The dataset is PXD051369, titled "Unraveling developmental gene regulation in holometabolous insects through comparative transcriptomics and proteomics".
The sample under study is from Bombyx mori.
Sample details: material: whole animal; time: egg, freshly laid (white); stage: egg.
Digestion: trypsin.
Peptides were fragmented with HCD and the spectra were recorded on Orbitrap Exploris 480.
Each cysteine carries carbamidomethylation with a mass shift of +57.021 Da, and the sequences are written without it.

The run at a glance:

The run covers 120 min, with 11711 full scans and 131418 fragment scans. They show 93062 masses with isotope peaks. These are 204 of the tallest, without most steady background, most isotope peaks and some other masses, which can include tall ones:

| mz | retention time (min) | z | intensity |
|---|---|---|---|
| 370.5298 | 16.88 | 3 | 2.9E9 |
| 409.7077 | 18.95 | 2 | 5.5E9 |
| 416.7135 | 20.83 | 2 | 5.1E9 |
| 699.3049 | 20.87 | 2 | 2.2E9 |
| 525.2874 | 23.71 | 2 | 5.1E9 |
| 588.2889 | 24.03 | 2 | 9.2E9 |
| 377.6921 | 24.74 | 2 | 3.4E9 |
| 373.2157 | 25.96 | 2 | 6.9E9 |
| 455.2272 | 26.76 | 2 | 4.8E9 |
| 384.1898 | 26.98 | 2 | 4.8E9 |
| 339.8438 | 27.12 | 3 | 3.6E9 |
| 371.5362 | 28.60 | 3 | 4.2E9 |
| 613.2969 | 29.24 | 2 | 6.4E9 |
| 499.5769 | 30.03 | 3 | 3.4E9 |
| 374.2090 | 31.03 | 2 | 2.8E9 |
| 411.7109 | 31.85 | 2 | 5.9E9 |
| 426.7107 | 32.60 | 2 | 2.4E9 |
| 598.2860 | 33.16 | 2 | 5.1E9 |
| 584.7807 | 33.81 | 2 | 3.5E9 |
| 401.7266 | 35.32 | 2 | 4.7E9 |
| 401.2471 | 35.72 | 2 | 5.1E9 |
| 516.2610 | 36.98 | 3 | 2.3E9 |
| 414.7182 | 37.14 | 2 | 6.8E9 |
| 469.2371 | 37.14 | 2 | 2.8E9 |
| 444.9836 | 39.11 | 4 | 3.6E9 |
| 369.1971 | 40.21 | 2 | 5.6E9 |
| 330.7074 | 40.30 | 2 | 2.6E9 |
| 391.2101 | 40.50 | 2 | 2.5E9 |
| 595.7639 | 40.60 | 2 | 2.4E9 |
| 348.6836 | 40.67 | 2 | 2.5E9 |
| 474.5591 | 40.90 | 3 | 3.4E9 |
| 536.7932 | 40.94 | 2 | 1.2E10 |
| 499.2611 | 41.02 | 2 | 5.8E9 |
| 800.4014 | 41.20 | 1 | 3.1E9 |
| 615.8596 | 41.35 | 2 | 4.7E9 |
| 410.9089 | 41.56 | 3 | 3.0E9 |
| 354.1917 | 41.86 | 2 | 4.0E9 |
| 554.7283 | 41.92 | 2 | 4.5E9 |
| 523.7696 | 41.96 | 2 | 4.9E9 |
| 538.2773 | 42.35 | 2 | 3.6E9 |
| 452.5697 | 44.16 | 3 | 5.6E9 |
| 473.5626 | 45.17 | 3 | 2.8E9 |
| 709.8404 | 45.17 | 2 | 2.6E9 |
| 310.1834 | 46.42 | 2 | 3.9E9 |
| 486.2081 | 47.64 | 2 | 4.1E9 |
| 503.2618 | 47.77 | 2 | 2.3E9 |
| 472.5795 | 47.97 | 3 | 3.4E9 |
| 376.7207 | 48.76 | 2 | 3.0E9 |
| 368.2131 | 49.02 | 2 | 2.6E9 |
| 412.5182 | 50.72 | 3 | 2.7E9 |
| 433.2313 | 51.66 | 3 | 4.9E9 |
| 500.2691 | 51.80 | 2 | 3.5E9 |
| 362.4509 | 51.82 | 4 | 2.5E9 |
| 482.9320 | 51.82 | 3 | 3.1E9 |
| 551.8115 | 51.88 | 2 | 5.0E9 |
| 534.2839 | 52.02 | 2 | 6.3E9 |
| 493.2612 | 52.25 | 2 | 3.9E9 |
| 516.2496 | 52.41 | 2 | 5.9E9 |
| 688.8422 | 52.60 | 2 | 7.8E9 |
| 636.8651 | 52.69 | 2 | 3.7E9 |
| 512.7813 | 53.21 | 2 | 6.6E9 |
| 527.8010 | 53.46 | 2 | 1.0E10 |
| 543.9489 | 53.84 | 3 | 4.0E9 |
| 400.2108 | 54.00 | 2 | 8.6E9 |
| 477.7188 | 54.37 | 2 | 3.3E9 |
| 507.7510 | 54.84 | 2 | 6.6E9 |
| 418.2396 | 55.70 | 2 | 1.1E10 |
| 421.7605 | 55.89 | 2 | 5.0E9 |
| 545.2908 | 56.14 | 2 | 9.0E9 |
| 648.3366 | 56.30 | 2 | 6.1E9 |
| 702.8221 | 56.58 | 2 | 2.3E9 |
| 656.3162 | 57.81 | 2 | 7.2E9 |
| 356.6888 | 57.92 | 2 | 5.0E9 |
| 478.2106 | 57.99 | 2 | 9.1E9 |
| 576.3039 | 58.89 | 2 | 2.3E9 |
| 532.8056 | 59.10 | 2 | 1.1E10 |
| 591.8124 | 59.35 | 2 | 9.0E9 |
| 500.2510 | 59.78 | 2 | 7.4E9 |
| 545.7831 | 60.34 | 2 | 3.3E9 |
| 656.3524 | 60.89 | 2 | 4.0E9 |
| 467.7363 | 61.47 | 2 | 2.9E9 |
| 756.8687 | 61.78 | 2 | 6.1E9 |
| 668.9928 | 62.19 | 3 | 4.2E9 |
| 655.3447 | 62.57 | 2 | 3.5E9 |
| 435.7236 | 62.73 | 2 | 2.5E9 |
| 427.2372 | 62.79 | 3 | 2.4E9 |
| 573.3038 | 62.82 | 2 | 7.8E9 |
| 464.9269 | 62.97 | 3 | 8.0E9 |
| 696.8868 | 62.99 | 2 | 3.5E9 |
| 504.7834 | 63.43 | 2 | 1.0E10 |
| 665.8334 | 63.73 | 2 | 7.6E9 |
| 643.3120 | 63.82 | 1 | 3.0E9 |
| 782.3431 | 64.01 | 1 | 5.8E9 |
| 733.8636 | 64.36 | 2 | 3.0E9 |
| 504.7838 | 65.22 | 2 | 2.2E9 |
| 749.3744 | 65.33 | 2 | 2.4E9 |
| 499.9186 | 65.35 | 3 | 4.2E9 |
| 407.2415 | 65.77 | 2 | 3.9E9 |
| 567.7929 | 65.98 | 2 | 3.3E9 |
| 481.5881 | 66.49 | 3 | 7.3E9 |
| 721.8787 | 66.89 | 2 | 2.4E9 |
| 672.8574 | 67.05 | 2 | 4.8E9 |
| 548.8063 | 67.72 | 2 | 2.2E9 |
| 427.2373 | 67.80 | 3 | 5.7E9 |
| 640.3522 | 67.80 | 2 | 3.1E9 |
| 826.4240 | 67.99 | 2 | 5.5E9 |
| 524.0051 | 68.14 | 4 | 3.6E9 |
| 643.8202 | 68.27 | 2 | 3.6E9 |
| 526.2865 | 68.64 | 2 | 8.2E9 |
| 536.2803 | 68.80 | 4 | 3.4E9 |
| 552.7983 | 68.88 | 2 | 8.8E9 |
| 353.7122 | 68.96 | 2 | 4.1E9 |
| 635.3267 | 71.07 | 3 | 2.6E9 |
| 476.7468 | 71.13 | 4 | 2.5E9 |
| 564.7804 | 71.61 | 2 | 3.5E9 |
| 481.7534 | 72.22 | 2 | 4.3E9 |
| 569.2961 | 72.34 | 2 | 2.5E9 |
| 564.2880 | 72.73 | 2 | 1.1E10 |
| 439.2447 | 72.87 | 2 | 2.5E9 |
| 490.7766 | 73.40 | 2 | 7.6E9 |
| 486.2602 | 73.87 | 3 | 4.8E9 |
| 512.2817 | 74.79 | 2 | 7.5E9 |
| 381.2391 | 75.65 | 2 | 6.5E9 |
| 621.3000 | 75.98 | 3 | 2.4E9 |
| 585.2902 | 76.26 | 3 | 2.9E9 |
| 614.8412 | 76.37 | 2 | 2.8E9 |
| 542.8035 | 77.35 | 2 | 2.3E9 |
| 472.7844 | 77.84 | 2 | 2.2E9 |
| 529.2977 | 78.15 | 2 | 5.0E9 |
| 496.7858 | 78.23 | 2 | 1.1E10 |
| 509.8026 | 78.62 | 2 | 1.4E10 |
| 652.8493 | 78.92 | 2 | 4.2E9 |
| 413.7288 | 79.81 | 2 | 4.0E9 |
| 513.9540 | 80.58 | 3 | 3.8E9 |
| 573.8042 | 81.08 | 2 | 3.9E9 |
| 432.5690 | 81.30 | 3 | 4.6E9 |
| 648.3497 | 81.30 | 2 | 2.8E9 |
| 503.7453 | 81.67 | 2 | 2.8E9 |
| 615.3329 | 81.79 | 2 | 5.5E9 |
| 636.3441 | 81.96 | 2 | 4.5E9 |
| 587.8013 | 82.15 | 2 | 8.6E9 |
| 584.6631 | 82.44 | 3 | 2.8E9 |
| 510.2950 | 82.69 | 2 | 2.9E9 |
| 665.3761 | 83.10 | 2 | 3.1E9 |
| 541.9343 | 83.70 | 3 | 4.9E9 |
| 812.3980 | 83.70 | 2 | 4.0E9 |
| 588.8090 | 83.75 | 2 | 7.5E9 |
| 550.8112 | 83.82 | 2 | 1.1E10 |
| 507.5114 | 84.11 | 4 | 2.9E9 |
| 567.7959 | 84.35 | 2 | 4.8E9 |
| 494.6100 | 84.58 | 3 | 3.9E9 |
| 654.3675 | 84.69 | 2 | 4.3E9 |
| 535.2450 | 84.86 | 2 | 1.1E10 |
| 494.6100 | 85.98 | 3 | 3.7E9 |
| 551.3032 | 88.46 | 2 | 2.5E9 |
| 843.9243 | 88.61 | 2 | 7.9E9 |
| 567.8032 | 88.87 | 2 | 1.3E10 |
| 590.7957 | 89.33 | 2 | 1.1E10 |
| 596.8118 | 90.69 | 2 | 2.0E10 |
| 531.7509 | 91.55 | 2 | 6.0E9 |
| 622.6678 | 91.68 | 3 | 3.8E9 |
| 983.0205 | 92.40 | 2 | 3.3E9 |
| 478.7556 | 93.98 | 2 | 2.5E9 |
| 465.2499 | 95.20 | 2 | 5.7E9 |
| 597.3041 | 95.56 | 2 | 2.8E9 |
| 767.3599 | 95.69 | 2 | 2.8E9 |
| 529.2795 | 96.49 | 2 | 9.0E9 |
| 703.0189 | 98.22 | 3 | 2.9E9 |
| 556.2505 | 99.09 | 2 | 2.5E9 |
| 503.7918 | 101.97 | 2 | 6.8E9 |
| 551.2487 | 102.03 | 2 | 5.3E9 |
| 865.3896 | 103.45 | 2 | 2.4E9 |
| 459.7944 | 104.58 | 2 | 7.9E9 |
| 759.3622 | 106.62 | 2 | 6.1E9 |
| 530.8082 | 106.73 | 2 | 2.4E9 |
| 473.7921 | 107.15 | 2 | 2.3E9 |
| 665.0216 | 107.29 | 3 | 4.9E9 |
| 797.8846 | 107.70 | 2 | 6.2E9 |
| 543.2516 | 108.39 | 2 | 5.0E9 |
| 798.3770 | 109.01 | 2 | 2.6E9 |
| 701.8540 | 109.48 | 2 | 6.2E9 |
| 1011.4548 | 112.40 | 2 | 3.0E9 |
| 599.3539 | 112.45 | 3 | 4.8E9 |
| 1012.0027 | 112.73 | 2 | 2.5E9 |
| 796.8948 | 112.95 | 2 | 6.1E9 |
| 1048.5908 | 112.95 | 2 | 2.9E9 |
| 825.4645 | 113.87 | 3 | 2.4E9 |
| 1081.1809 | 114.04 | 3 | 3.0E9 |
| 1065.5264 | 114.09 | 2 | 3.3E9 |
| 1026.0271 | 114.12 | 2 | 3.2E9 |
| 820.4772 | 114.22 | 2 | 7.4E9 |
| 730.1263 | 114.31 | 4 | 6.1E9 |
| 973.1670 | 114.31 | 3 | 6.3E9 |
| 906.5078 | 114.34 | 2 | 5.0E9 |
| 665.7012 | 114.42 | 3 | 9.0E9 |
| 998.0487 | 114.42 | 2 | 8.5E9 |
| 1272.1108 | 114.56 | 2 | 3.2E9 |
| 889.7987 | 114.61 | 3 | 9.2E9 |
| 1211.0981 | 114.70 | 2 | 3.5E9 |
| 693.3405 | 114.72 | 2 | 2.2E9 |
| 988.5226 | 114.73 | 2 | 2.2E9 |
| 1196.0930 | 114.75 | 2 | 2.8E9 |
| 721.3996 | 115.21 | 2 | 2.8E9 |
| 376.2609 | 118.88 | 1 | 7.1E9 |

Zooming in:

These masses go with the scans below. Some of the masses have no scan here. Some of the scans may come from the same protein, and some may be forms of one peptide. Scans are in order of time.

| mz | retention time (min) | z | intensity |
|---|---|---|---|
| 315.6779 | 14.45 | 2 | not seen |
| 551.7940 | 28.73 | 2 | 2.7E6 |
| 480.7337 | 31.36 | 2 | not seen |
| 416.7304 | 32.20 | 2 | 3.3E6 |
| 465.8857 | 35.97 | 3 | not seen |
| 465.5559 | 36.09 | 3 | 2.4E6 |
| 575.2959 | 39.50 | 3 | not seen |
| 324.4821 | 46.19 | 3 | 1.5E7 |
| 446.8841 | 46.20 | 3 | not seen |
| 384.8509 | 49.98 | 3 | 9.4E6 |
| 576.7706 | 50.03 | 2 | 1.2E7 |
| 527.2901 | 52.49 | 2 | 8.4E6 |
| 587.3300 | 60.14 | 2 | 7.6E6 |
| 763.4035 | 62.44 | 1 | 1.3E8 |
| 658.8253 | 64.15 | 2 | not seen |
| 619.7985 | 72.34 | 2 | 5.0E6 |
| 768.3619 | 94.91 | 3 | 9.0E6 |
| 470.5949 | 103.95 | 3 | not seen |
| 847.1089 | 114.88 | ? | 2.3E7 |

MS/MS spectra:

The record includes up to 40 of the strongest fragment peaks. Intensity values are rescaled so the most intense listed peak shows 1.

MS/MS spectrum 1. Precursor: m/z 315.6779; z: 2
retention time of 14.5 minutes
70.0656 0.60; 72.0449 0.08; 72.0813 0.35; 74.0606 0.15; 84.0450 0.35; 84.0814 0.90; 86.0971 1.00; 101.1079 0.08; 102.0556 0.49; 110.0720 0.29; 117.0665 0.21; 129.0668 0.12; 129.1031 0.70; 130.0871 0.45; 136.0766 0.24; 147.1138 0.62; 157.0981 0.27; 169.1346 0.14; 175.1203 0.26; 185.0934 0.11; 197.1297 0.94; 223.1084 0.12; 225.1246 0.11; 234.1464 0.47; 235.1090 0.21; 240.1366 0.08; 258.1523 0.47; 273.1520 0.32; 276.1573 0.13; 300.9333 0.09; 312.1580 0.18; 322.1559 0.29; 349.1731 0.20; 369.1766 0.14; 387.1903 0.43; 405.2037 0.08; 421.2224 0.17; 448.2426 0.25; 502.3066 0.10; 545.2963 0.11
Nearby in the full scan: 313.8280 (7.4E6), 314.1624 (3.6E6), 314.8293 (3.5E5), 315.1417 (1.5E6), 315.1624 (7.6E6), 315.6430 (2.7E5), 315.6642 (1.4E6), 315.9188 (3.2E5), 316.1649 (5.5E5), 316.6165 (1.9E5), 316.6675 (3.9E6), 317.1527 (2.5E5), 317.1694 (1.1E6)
Labelled peaks: no ion series assigned
Likeliest peptide: unassigned

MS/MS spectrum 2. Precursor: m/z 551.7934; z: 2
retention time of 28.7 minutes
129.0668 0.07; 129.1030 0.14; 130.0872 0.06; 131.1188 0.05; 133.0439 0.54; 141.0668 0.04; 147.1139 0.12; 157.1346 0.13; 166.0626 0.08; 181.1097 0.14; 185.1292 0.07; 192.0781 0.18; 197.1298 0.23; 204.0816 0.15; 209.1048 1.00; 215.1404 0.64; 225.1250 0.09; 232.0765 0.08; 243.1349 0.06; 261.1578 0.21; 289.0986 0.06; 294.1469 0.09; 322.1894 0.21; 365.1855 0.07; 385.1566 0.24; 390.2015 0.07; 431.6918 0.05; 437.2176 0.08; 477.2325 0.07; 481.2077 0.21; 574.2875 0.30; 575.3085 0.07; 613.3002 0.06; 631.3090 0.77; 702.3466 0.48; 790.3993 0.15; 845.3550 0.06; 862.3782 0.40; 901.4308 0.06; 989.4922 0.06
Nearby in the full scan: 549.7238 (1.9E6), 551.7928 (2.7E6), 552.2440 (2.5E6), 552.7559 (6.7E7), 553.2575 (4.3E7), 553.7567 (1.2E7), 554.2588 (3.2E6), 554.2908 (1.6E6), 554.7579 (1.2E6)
Labelled peaks:
147.1139  y1
575.3085  y5
790.3993  y7
989.4922  y9
185.1292  b2
129.1030  y1-H2O
130.0872  y1-NH3
901.4308  y8-NH3
157.1346  a2
Likeliest peptide: LAQSQGEIEK
Confidence in the match: high
Protein: Valine--tRNA ligase (A0A8R1WFH8)
Another precursor seems to contribute: EICAGPSEGGK (2+), giving b2 243.1349, y3 261.1578, y4 390.2015, y5 477.2325, y6 574.2875, y7 631.3090, y8 702.3466, y9 862.3782

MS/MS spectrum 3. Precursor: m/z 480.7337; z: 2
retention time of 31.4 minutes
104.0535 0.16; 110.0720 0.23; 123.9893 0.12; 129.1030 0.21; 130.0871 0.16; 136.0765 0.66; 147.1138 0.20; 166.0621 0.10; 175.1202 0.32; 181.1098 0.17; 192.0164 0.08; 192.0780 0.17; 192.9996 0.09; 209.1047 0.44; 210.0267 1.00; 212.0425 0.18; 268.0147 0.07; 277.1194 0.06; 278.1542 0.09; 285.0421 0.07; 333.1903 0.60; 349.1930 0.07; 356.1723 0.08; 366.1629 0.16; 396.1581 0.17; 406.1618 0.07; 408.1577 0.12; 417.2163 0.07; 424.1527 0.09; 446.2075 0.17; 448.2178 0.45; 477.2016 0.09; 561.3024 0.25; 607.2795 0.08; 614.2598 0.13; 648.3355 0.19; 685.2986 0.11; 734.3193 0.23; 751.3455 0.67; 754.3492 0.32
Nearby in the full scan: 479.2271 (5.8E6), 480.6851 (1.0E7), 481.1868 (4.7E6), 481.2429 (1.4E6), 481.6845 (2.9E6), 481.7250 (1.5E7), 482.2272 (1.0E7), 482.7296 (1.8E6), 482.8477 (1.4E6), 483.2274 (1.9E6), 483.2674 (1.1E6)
Labelled peaks:
175.1202  y1
685.2986  b7
Likeliest peptide: ADAACVPTR
Confidence in the match: high
Protein: N-terminal acetyltransferase B complex subunit MDM20 homolog (A0A8R2G9D6)
Another precursor seems to contribute: AHFEEAMK (2+), giving y1 147.1138, b2 209.1047, y2 278.1542, y3 349.1930, b3 356.1723, y5 607.2795, b5 614.2598, y6 754.3492

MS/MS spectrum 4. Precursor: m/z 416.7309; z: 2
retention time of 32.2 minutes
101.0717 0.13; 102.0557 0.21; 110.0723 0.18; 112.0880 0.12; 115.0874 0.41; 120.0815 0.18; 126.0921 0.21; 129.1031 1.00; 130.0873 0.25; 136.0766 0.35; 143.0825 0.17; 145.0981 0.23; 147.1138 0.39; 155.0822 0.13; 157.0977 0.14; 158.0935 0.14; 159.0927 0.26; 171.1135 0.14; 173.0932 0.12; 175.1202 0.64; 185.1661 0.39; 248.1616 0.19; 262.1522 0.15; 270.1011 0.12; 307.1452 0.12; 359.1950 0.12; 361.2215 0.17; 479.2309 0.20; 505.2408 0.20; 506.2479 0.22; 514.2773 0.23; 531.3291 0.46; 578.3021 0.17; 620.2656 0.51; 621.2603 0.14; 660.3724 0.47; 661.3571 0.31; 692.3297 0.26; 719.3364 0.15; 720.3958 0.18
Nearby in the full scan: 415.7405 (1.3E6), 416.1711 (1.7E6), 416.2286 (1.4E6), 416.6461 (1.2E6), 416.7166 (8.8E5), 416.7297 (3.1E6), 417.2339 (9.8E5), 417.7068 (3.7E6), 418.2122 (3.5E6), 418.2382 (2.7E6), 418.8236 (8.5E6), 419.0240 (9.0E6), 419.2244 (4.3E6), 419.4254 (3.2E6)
Labelled peaks:
175.1202  y1
262.1522  y2
361.2215  y3
531.3291  y5
660.3724  y6
173.0932  b2
158.0935  y1-NH3
155.0822  b2-H2O
145.0981  a2
102.0557  imm E
112.0880  imm R-NH3
Likeliest peptide: ATEGLVSR
Confidence in the match: high
Protein: Carboxylic ester hydrolase (JHE, Q8WSJ5)

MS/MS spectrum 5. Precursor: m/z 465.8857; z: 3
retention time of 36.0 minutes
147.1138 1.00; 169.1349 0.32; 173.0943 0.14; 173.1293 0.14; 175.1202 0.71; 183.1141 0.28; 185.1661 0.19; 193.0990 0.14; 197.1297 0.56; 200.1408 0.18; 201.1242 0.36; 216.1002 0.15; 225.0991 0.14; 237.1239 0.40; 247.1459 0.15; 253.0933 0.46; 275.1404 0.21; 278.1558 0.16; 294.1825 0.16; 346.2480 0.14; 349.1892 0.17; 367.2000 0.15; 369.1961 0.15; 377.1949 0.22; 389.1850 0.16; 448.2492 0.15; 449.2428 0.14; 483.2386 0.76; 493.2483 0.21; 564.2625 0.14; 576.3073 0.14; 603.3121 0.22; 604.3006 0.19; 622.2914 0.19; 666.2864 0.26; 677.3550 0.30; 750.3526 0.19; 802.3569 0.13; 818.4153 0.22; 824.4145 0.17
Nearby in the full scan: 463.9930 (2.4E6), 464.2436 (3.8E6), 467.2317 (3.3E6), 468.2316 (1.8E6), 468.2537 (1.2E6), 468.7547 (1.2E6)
Labelled peaks:
175.1202  y1
449.2428  y3
564.2625  y4
677.3550  y5
201.1242  a2
Likeliest peptide: EVYDPN(+0.98)IDHHR
Confidence in the match: very low
Other contenders: EVYDPNIDHHR selected as M+1 (very low)
Protein: Cuticle protein (101739502, A0A8R1WKA5), if the peptide is right

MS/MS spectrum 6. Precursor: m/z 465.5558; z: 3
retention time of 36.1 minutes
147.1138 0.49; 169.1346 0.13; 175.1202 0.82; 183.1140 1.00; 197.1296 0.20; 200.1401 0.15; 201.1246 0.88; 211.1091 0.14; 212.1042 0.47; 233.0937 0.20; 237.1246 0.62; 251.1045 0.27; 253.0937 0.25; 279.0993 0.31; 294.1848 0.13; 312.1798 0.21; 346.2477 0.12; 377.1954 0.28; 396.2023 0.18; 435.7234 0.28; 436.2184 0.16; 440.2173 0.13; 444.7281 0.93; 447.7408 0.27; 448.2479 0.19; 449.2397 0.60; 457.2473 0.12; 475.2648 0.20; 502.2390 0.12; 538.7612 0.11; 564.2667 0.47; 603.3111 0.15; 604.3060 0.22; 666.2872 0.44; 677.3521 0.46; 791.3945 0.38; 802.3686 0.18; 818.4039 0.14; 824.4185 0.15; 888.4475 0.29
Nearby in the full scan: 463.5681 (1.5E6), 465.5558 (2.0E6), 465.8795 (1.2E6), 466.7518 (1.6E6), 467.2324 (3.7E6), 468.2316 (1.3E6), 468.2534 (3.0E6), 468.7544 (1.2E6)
Labelled peaks:
175.1202  y1
312.1798  y2
449.2397  y3
564.2667  y4
677.3521  y5
791.3945  y6
396.2023  y6(2+)
888.4475  y7
444.7281  y7(2+)
502.2390  y8(2+)
435.7234  y7-H2O(2+)
436.2184  y7-NH3(2+)
211.1091  b2-H2O
201.1246  a2
212.1042  int PN
251.1045  int YD-CO
253.0937  int DH
279.0993  int YD
440.2173  int DPNI
Likeliest peptide: EVYDPNIDHHR
Confidence in the match: very high
Protein: Cuticle protein (101739502, A0A8R1WKA5)

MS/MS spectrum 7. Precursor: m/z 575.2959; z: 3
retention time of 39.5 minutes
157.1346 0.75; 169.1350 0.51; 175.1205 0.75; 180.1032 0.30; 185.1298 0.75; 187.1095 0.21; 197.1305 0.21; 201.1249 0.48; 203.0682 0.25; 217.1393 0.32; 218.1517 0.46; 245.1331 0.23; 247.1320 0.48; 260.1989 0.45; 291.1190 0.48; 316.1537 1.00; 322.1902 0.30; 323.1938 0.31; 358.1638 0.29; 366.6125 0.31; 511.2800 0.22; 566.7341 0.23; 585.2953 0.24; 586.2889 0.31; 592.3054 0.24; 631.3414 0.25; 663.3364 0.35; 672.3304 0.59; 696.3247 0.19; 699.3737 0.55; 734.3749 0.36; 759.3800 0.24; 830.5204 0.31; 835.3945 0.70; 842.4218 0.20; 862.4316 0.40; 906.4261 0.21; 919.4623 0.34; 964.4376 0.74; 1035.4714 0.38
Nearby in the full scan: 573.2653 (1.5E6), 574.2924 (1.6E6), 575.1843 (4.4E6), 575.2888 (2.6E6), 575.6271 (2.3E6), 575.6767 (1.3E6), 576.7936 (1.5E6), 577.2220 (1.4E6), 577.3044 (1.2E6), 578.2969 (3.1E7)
Labelled peaks:
592.3054  y5
663.3364  y6
734.3749  y7
586.2889  b6
699.3737  b7
862.4316  b8
919.4623  b9
Likeliest peptide: KLDGGDLYGAAAGNHHK
Confidence in the match: high
Protein: Cuticle protein (101739502, A0A8R1WKA5)

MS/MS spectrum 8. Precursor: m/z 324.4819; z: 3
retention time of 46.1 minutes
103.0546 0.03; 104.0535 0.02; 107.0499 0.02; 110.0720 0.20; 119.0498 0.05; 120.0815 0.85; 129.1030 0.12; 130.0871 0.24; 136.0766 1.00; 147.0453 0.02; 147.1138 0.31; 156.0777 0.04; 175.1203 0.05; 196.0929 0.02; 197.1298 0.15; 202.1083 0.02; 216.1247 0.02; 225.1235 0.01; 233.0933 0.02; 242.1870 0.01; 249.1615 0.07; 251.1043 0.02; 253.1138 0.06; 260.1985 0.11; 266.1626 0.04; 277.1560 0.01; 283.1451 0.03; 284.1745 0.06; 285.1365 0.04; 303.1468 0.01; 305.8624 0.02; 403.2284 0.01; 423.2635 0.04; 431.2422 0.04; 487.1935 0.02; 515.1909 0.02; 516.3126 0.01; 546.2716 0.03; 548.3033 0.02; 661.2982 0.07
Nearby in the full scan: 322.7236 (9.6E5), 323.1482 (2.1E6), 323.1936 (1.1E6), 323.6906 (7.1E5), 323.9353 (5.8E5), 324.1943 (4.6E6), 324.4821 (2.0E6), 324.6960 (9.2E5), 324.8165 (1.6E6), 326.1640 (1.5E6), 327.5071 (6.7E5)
Labelled peaks:
147.1138  y1
284.1745  y2
431.2422  y3
216.1247  y3(2+)
546.2716  y4
661.2982  y5
129.1030  y1-H2O
130.0871  y1-NH3
266.1626  y2-H2O
283.1451  a2
285.1365  int FH
515.1909  int DDFH
110.0720  imm H
120.0815  imm F
136.0766  imm Y
Likeliest peptide: FYDDFHK
Confidence in the match: very high
Protein: Cuticle protein (101739502, A0A8R1WKA5)

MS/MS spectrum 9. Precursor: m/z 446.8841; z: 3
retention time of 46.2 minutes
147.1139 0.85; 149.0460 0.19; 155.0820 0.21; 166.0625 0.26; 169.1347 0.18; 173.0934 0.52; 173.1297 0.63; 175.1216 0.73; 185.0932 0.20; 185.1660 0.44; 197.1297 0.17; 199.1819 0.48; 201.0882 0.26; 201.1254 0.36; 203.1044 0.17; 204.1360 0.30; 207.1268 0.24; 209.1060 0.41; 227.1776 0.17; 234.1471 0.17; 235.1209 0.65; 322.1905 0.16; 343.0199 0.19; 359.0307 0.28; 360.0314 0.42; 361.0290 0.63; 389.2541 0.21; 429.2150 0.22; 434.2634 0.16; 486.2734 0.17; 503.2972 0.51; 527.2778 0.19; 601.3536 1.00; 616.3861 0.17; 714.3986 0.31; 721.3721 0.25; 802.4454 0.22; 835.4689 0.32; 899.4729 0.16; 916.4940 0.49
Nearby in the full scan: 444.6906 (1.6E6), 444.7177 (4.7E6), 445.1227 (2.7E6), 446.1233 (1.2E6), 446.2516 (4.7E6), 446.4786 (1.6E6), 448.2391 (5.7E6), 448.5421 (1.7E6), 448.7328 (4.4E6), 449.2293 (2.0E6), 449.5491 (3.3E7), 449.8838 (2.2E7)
Labelled peaks:
175.1216  y1
601.3536  y5
835.4689  y7
721.3721  y6-NH3
Likeliest peptide: VCDEPHPMVVR
Confidence in the match: high
Protein: Replication factor C subunit 2 (Q60GE7)

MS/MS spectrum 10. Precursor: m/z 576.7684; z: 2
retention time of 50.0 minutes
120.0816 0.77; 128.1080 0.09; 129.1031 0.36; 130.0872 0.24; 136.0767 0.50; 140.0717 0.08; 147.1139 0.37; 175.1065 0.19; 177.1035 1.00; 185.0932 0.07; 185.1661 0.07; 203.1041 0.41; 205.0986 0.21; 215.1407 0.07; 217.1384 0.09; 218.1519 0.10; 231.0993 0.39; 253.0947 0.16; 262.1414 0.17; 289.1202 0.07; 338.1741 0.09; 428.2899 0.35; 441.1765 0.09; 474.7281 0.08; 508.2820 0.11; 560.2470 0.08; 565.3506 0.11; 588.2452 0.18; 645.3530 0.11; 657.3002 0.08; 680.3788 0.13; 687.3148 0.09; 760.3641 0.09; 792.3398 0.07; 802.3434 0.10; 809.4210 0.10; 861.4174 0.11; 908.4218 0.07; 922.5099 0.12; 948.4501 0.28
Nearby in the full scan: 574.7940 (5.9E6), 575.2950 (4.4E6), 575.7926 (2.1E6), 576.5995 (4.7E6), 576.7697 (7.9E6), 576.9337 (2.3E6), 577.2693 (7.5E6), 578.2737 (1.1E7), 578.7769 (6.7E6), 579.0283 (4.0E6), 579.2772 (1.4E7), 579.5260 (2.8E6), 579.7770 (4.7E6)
Labelled peaks:
147.1139  y1
262.1414  y2
508.2820  y4
760.3641  y6
861.4174  y7
948.4501  y8
474.7281  y8(2+)
205.0986  b2
792.3398  b7
129.1031  y1-H2O
130.0872  y1-NH3
177.1035  a2
253.0947  int DH
441.1765  int STDH
120.0816  imm F
Likeliest peptide: GFSTDHFVDK
Confidence in the match: high
Protein: Cuticle protein (101739502, A0A8R1WKA5)

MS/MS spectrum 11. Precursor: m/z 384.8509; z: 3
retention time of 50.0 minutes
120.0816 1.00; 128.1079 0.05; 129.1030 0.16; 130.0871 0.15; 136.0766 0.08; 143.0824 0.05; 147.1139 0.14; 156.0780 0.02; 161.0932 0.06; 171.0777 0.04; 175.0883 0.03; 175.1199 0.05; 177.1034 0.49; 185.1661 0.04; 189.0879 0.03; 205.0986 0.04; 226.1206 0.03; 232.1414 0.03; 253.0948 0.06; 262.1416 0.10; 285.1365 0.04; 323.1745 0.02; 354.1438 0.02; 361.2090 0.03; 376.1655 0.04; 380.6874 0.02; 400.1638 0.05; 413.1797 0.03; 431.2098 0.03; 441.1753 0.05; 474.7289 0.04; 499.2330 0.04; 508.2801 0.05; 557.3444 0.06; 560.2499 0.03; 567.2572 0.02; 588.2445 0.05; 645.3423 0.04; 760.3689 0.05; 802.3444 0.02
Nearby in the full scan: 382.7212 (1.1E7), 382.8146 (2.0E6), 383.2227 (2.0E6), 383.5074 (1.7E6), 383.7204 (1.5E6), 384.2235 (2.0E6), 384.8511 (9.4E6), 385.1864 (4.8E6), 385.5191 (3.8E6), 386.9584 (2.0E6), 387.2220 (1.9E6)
The same neutral mass as scan 10, at another charge and at about the same time. Shared peaks include scan 10's b2, y1, y2, y4, y6 and y8(2+).
Labelled peaks:
147.1139  y1
262.1416  y2
361.2090  y3
508.2801  y4
645.3423  y5
323.1745  y5(2+)
760.3689  y6
380.6874  y6(2+)
431.2098  y7(2+)
474.7289  y8(2+)
205.0986  b2
129.1030  y1-H2O
130.0871  y1-NH3
177.1034  a2
161.0932  int ST-CO
171.0777  int ST-H2O
189.0879  int ST
253.0948  int DH
285.1365  int HF
354.1438  int TDH
400.1638  int DHF
441.1753  int STDH
499.2330  int DHFV
120.0816  imm F
Likeliest peptide: GFSTDHFVDK
Confidence in the match: very high
Protein: Cuticle protein (101739502, A0A8R1WKA5)

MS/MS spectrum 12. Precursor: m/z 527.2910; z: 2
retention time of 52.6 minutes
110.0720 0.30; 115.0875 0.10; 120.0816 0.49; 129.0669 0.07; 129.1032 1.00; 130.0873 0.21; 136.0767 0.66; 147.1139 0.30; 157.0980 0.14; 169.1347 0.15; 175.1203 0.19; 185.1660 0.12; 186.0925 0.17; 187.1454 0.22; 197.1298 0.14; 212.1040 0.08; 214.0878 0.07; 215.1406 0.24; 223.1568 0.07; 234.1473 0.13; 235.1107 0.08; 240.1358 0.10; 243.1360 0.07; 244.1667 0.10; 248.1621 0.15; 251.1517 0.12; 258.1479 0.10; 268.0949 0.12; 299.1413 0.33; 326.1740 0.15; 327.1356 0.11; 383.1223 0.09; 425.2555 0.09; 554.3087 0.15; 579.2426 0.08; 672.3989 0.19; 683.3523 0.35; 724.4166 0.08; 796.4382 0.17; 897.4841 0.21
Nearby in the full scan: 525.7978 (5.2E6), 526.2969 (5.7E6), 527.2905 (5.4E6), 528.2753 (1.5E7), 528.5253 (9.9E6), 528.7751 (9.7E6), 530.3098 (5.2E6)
Labelled peaks:
175.1203  y1
554.3087  y4
683.3523  y5
796.4382  y6
897.4841  y7
157.0980  b2
258.1479  b3
240.1358  b3-H2O
129.1032  a2
110.0720  imm H
Likeliest peptide: GVTLEELHR
Confidence in the match: very high
Protein: Valine--tRNA ligase (A0A8R1WFH8)

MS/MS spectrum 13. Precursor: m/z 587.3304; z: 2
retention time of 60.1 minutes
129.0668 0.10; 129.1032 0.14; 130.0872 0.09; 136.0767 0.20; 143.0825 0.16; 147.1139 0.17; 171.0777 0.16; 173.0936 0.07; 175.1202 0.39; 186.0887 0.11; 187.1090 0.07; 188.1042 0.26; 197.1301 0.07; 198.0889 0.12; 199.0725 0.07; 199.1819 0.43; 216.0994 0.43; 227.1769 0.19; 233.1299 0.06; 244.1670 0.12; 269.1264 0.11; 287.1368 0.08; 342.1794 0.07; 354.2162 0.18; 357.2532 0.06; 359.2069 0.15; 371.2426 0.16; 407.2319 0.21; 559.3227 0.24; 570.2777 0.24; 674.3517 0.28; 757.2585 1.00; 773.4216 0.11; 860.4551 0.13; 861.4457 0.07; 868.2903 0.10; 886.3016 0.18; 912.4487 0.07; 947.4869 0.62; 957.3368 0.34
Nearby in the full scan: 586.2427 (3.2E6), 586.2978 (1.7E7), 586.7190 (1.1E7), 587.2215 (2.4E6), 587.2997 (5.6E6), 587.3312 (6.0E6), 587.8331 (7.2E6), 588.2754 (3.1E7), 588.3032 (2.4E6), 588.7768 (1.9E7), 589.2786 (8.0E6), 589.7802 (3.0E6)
Labelled peaks:
175.1202  y1
359.2069  y3
559.3227  y5
674.3517  y6
773.4216  y7
860.4551  y8
947.4869  y9
227.1769  b2
342.1794  y3-NH3
199.1819  a2
Likeliest peptide: LLSSVDTVPSR
Confidence in the match: very high
Protein: PIH1 domain-containing protein 1 (A0A8R2AN44)

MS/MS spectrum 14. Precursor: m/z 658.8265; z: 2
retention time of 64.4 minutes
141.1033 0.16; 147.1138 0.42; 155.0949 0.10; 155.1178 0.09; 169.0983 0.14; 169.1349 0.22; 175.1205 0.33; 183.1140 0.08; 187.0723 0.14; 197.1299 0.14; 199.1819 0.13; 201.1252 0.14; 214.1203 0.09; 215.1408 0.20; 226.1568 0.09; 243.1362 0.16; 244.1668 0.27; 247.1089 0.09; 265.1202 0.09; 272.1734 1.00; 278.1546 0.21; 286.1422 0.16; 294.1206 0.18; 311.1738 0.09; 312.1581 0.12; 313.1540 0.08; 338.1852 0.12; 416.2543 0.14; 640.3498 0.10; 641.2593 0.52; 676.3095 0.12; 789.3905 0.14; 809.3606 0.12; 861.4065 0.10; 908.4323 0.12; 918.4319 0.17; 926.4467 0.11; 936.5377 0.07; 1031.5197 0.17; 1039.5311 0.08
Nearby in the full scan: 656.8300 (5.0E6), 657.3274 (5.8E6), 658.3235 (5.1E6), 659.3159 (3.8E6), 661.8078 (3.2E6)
Labelled peaks:
175.1205  y1
676.3095  y6
789.3905  y7
918.4319  y8
1031.5197  y9
187.0723  b2
286.1422  b3
Likeliest peptide: DAVLELNASNDR
Confidence in the match: very high
Protein: Replication factor C subunit 2 (Q60GE7)

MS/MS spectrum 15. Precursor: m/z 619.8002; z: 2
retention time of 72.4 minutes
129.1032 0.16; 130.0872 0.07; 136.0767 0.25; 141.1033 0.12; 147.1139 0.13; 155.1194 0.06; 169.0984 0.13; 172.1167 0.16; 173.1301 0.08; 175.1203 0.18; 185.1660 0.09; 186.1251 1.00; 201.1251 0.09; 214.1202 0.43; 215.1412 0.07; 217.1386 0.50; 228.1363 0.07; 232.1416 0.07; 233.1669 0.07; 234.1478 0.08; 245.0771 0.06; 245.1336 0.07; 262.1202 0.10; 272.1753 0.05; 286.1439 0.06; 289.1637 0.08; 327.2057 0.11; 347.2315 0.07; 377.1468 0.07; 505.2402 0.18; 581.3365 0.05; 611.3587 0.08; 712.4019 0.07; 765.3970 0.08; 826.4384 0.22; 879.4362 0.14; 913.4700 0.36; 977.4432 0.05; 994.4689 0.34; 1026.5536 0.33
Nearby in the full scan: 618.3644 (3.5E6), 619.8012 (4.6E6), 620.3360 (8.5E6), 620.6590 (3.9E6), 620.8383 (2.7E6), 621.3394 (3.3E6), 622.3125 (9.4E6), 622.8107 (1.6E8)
Labelled peaks:
175.1203  y1
289.1637  y2
505.2402  y4
765.3970  y6
879.4362  y7
994.4689  y8
245.1336  b2
977.4432  y8-NH3
217.1386  a2
377.1468  int DNF
Likeliest peptide: MIDNFISENR
Confidence in the match: very high
Protein: N-terminal acetyltransferase B complex subunit MDM20 homolog (A0A8R2G9D6)
Another precursor seems to contribute: NVLSGSTSFISK (2+), giving y1 147.1139, b2 214.1202, y2 234.1478, b3 327.2057, y3 347.2315, y5 581.3365, y8 826.4384, y9 913.4700, y10 1026.5536

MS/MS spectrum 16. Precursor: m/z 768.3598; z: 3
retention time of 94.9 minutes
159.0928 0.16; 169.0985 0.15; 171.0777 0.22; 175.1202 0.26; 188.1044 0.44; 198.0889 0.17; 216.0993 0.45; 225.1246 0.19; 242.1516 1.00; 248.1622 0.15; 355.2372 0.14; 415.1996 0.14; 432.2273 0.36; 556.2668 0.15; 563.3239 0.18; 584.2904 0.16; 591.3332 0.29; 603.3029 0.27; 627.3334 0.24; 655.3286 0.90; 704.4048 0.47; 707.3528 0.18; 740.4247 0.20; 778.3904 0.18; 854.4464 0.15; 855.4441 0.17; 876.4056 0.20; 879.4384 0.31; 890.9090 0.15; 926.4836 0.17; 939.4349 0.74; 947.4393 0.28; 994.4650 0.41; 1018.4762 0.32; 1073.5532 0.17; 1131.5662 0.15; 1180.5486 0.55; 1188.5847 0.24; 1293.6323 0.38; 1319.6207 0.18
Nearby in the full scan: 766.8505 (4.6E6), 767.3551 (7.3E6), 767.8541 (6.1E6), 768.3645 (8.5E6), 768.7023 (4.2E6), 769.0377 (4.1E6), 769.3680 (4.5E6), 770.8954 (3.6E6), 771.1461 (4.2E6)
Labelled peaks:
175.1202  y1
603.3029  y4
876.4056  y7
947.4393  y8
1018.4762  y9
1131.5662  y10
890.9090  y15(2+)
939.4349  y16(2+)
Likeliest peptide: LGPASPPYEEMLAASADHYQR
Confidence in the match: high
Protein: Cuticle protein (101739502, A0A8R1WKA5)

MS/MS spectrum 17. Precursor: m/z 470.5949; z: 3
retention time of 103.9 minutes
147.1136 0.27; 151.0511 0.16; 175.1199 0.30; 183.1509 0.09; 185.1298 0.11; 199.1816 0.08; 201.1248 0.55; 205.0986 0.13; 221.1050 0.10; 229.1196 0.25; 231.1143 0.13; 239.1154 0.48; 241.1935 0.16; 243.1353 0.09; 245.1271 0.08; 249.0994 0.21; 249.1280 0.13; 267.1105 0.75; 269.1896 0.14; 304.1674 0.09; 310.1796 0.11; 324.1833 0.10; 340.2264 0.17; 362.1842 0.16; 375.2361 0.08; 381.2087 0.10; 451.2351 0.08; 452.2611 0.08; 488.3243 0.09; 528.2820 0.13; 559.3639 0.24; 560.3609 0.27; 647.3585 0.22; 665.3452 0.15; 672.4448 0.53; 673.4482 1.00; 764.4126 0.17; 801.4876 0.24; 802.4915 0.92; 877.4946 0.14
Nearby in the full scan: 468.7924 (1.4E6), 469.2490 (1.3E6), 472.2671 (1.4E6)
Labelled peaks:
147.1136  y1
310.1796  y2
381.2087  y3
528.2820  y4
665.3452  y5
764.4126  y6
877.4946  y7
229.1196  b2
201.1248  a2
304.1674  int FGV
Likeliest peptide: VEFGVLVHFAYK selected as M+1
Confidence in the match: very high
Protein: Valine--tRNA ligase (A0A8R1WFH8)

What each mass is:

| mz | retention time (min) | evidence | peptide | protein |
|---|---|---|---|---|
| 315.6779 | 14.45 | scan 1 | no label | - |
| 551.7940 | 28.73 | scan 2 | LAQSQGEIEK | Valine--tRNA ligase (A0A8R1WFH8) |
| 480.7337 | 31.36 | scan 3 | ADAACVPTR | N-terminal acetyltransferase B complex subunit MDM20 homolog (A0A8R2G9D6) |
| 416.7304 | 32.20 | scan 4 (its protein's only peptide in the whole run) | ATEGLVSR | JHE (rests on one peptide) |
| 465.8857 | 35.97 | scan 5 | EVYDPN(+0.98)IDHHR (only a guess) | Cuticle protein (A0A8R1WKA5), if the peptide is right |
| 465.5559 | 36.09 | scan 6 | EVYDPNIDHHR | Cuticle protein (A0A8R1WKA5) |
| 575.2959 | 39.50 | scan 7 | KLDGGDLYGAAAGNHHK | Cuticle protein (A0A8R1WKA5) |
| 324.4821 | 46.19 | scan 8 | FYDDFHK | Cuticle protein (A0A8R1WKA5) |
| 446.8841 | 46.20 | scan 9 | VCDEPHPMVVR | Replication factor C subunit 2 (Q60GE7) |
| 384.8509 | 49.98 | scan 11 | GFSTDHFVDK | Cuticle protein (A0A8R1WKA5) |
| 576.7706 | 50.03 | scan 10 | GFSTDHFVDK | Cuticle protein (A0A8R1WKA5) |
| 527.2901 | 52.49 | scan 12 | GVTLEELHR | Valine--tRNA ligase (A0A8R1WFH8) |
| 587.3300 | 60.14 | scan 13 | LLSSVDTVPSR | PIH1 domain-containing protein 1 (A0A8R2AN44) |
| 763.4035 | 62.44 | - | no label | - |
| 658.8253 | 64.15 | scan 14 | DAVLELNASNDR | Replication factor C subunit 2 (Q60GE7) |
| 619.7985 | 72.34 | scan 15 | MIDNFISENR | N-terminal acetyltransferase B complex subunit MDM20 homolog (A0A8R2G9D6) |
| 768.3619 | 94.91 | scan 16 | LGPASPPYEEMLAASADHYQR | Cuticle protein (A0A8R1WKA5) |
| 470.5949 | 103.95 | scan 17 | VEFGVLVHFAYK selected as M+1 | Valine--tRNA ligase (A0A8R1WFH8) |
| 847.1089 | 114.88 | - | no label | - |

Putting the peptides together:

- Scans 2, 12 and 17: 3 peptides of Valine--tRNA ligase (A0A8R1WFH8). These scans cover residues 296-307, 659-667 and 1018-1027 of its 1038 residues.
- Scans 3 and 15: 2 peptides of N-terminal acetyltransferase B complex subunit MDM20 homolog (A0A8R2G9D6). These scans cover residues 182-191 and 533-541 of its 922 residues.
- Scans 6, 7, 8, 10, 11 and 16: 5 peptides of Cuticle protein (101739502, A0A8R1WKA5). These scans cover residues 44-54, 91-111, 181-197, 227-236 and 313-319 of its 407 residues. Scan 5 may belong here too.
- Scans 9 and 14: 2 peptides of Replication factor C subunit 2 (Q60GE7). These scans cover residues 85-96 and 239-249 of its 340 residues.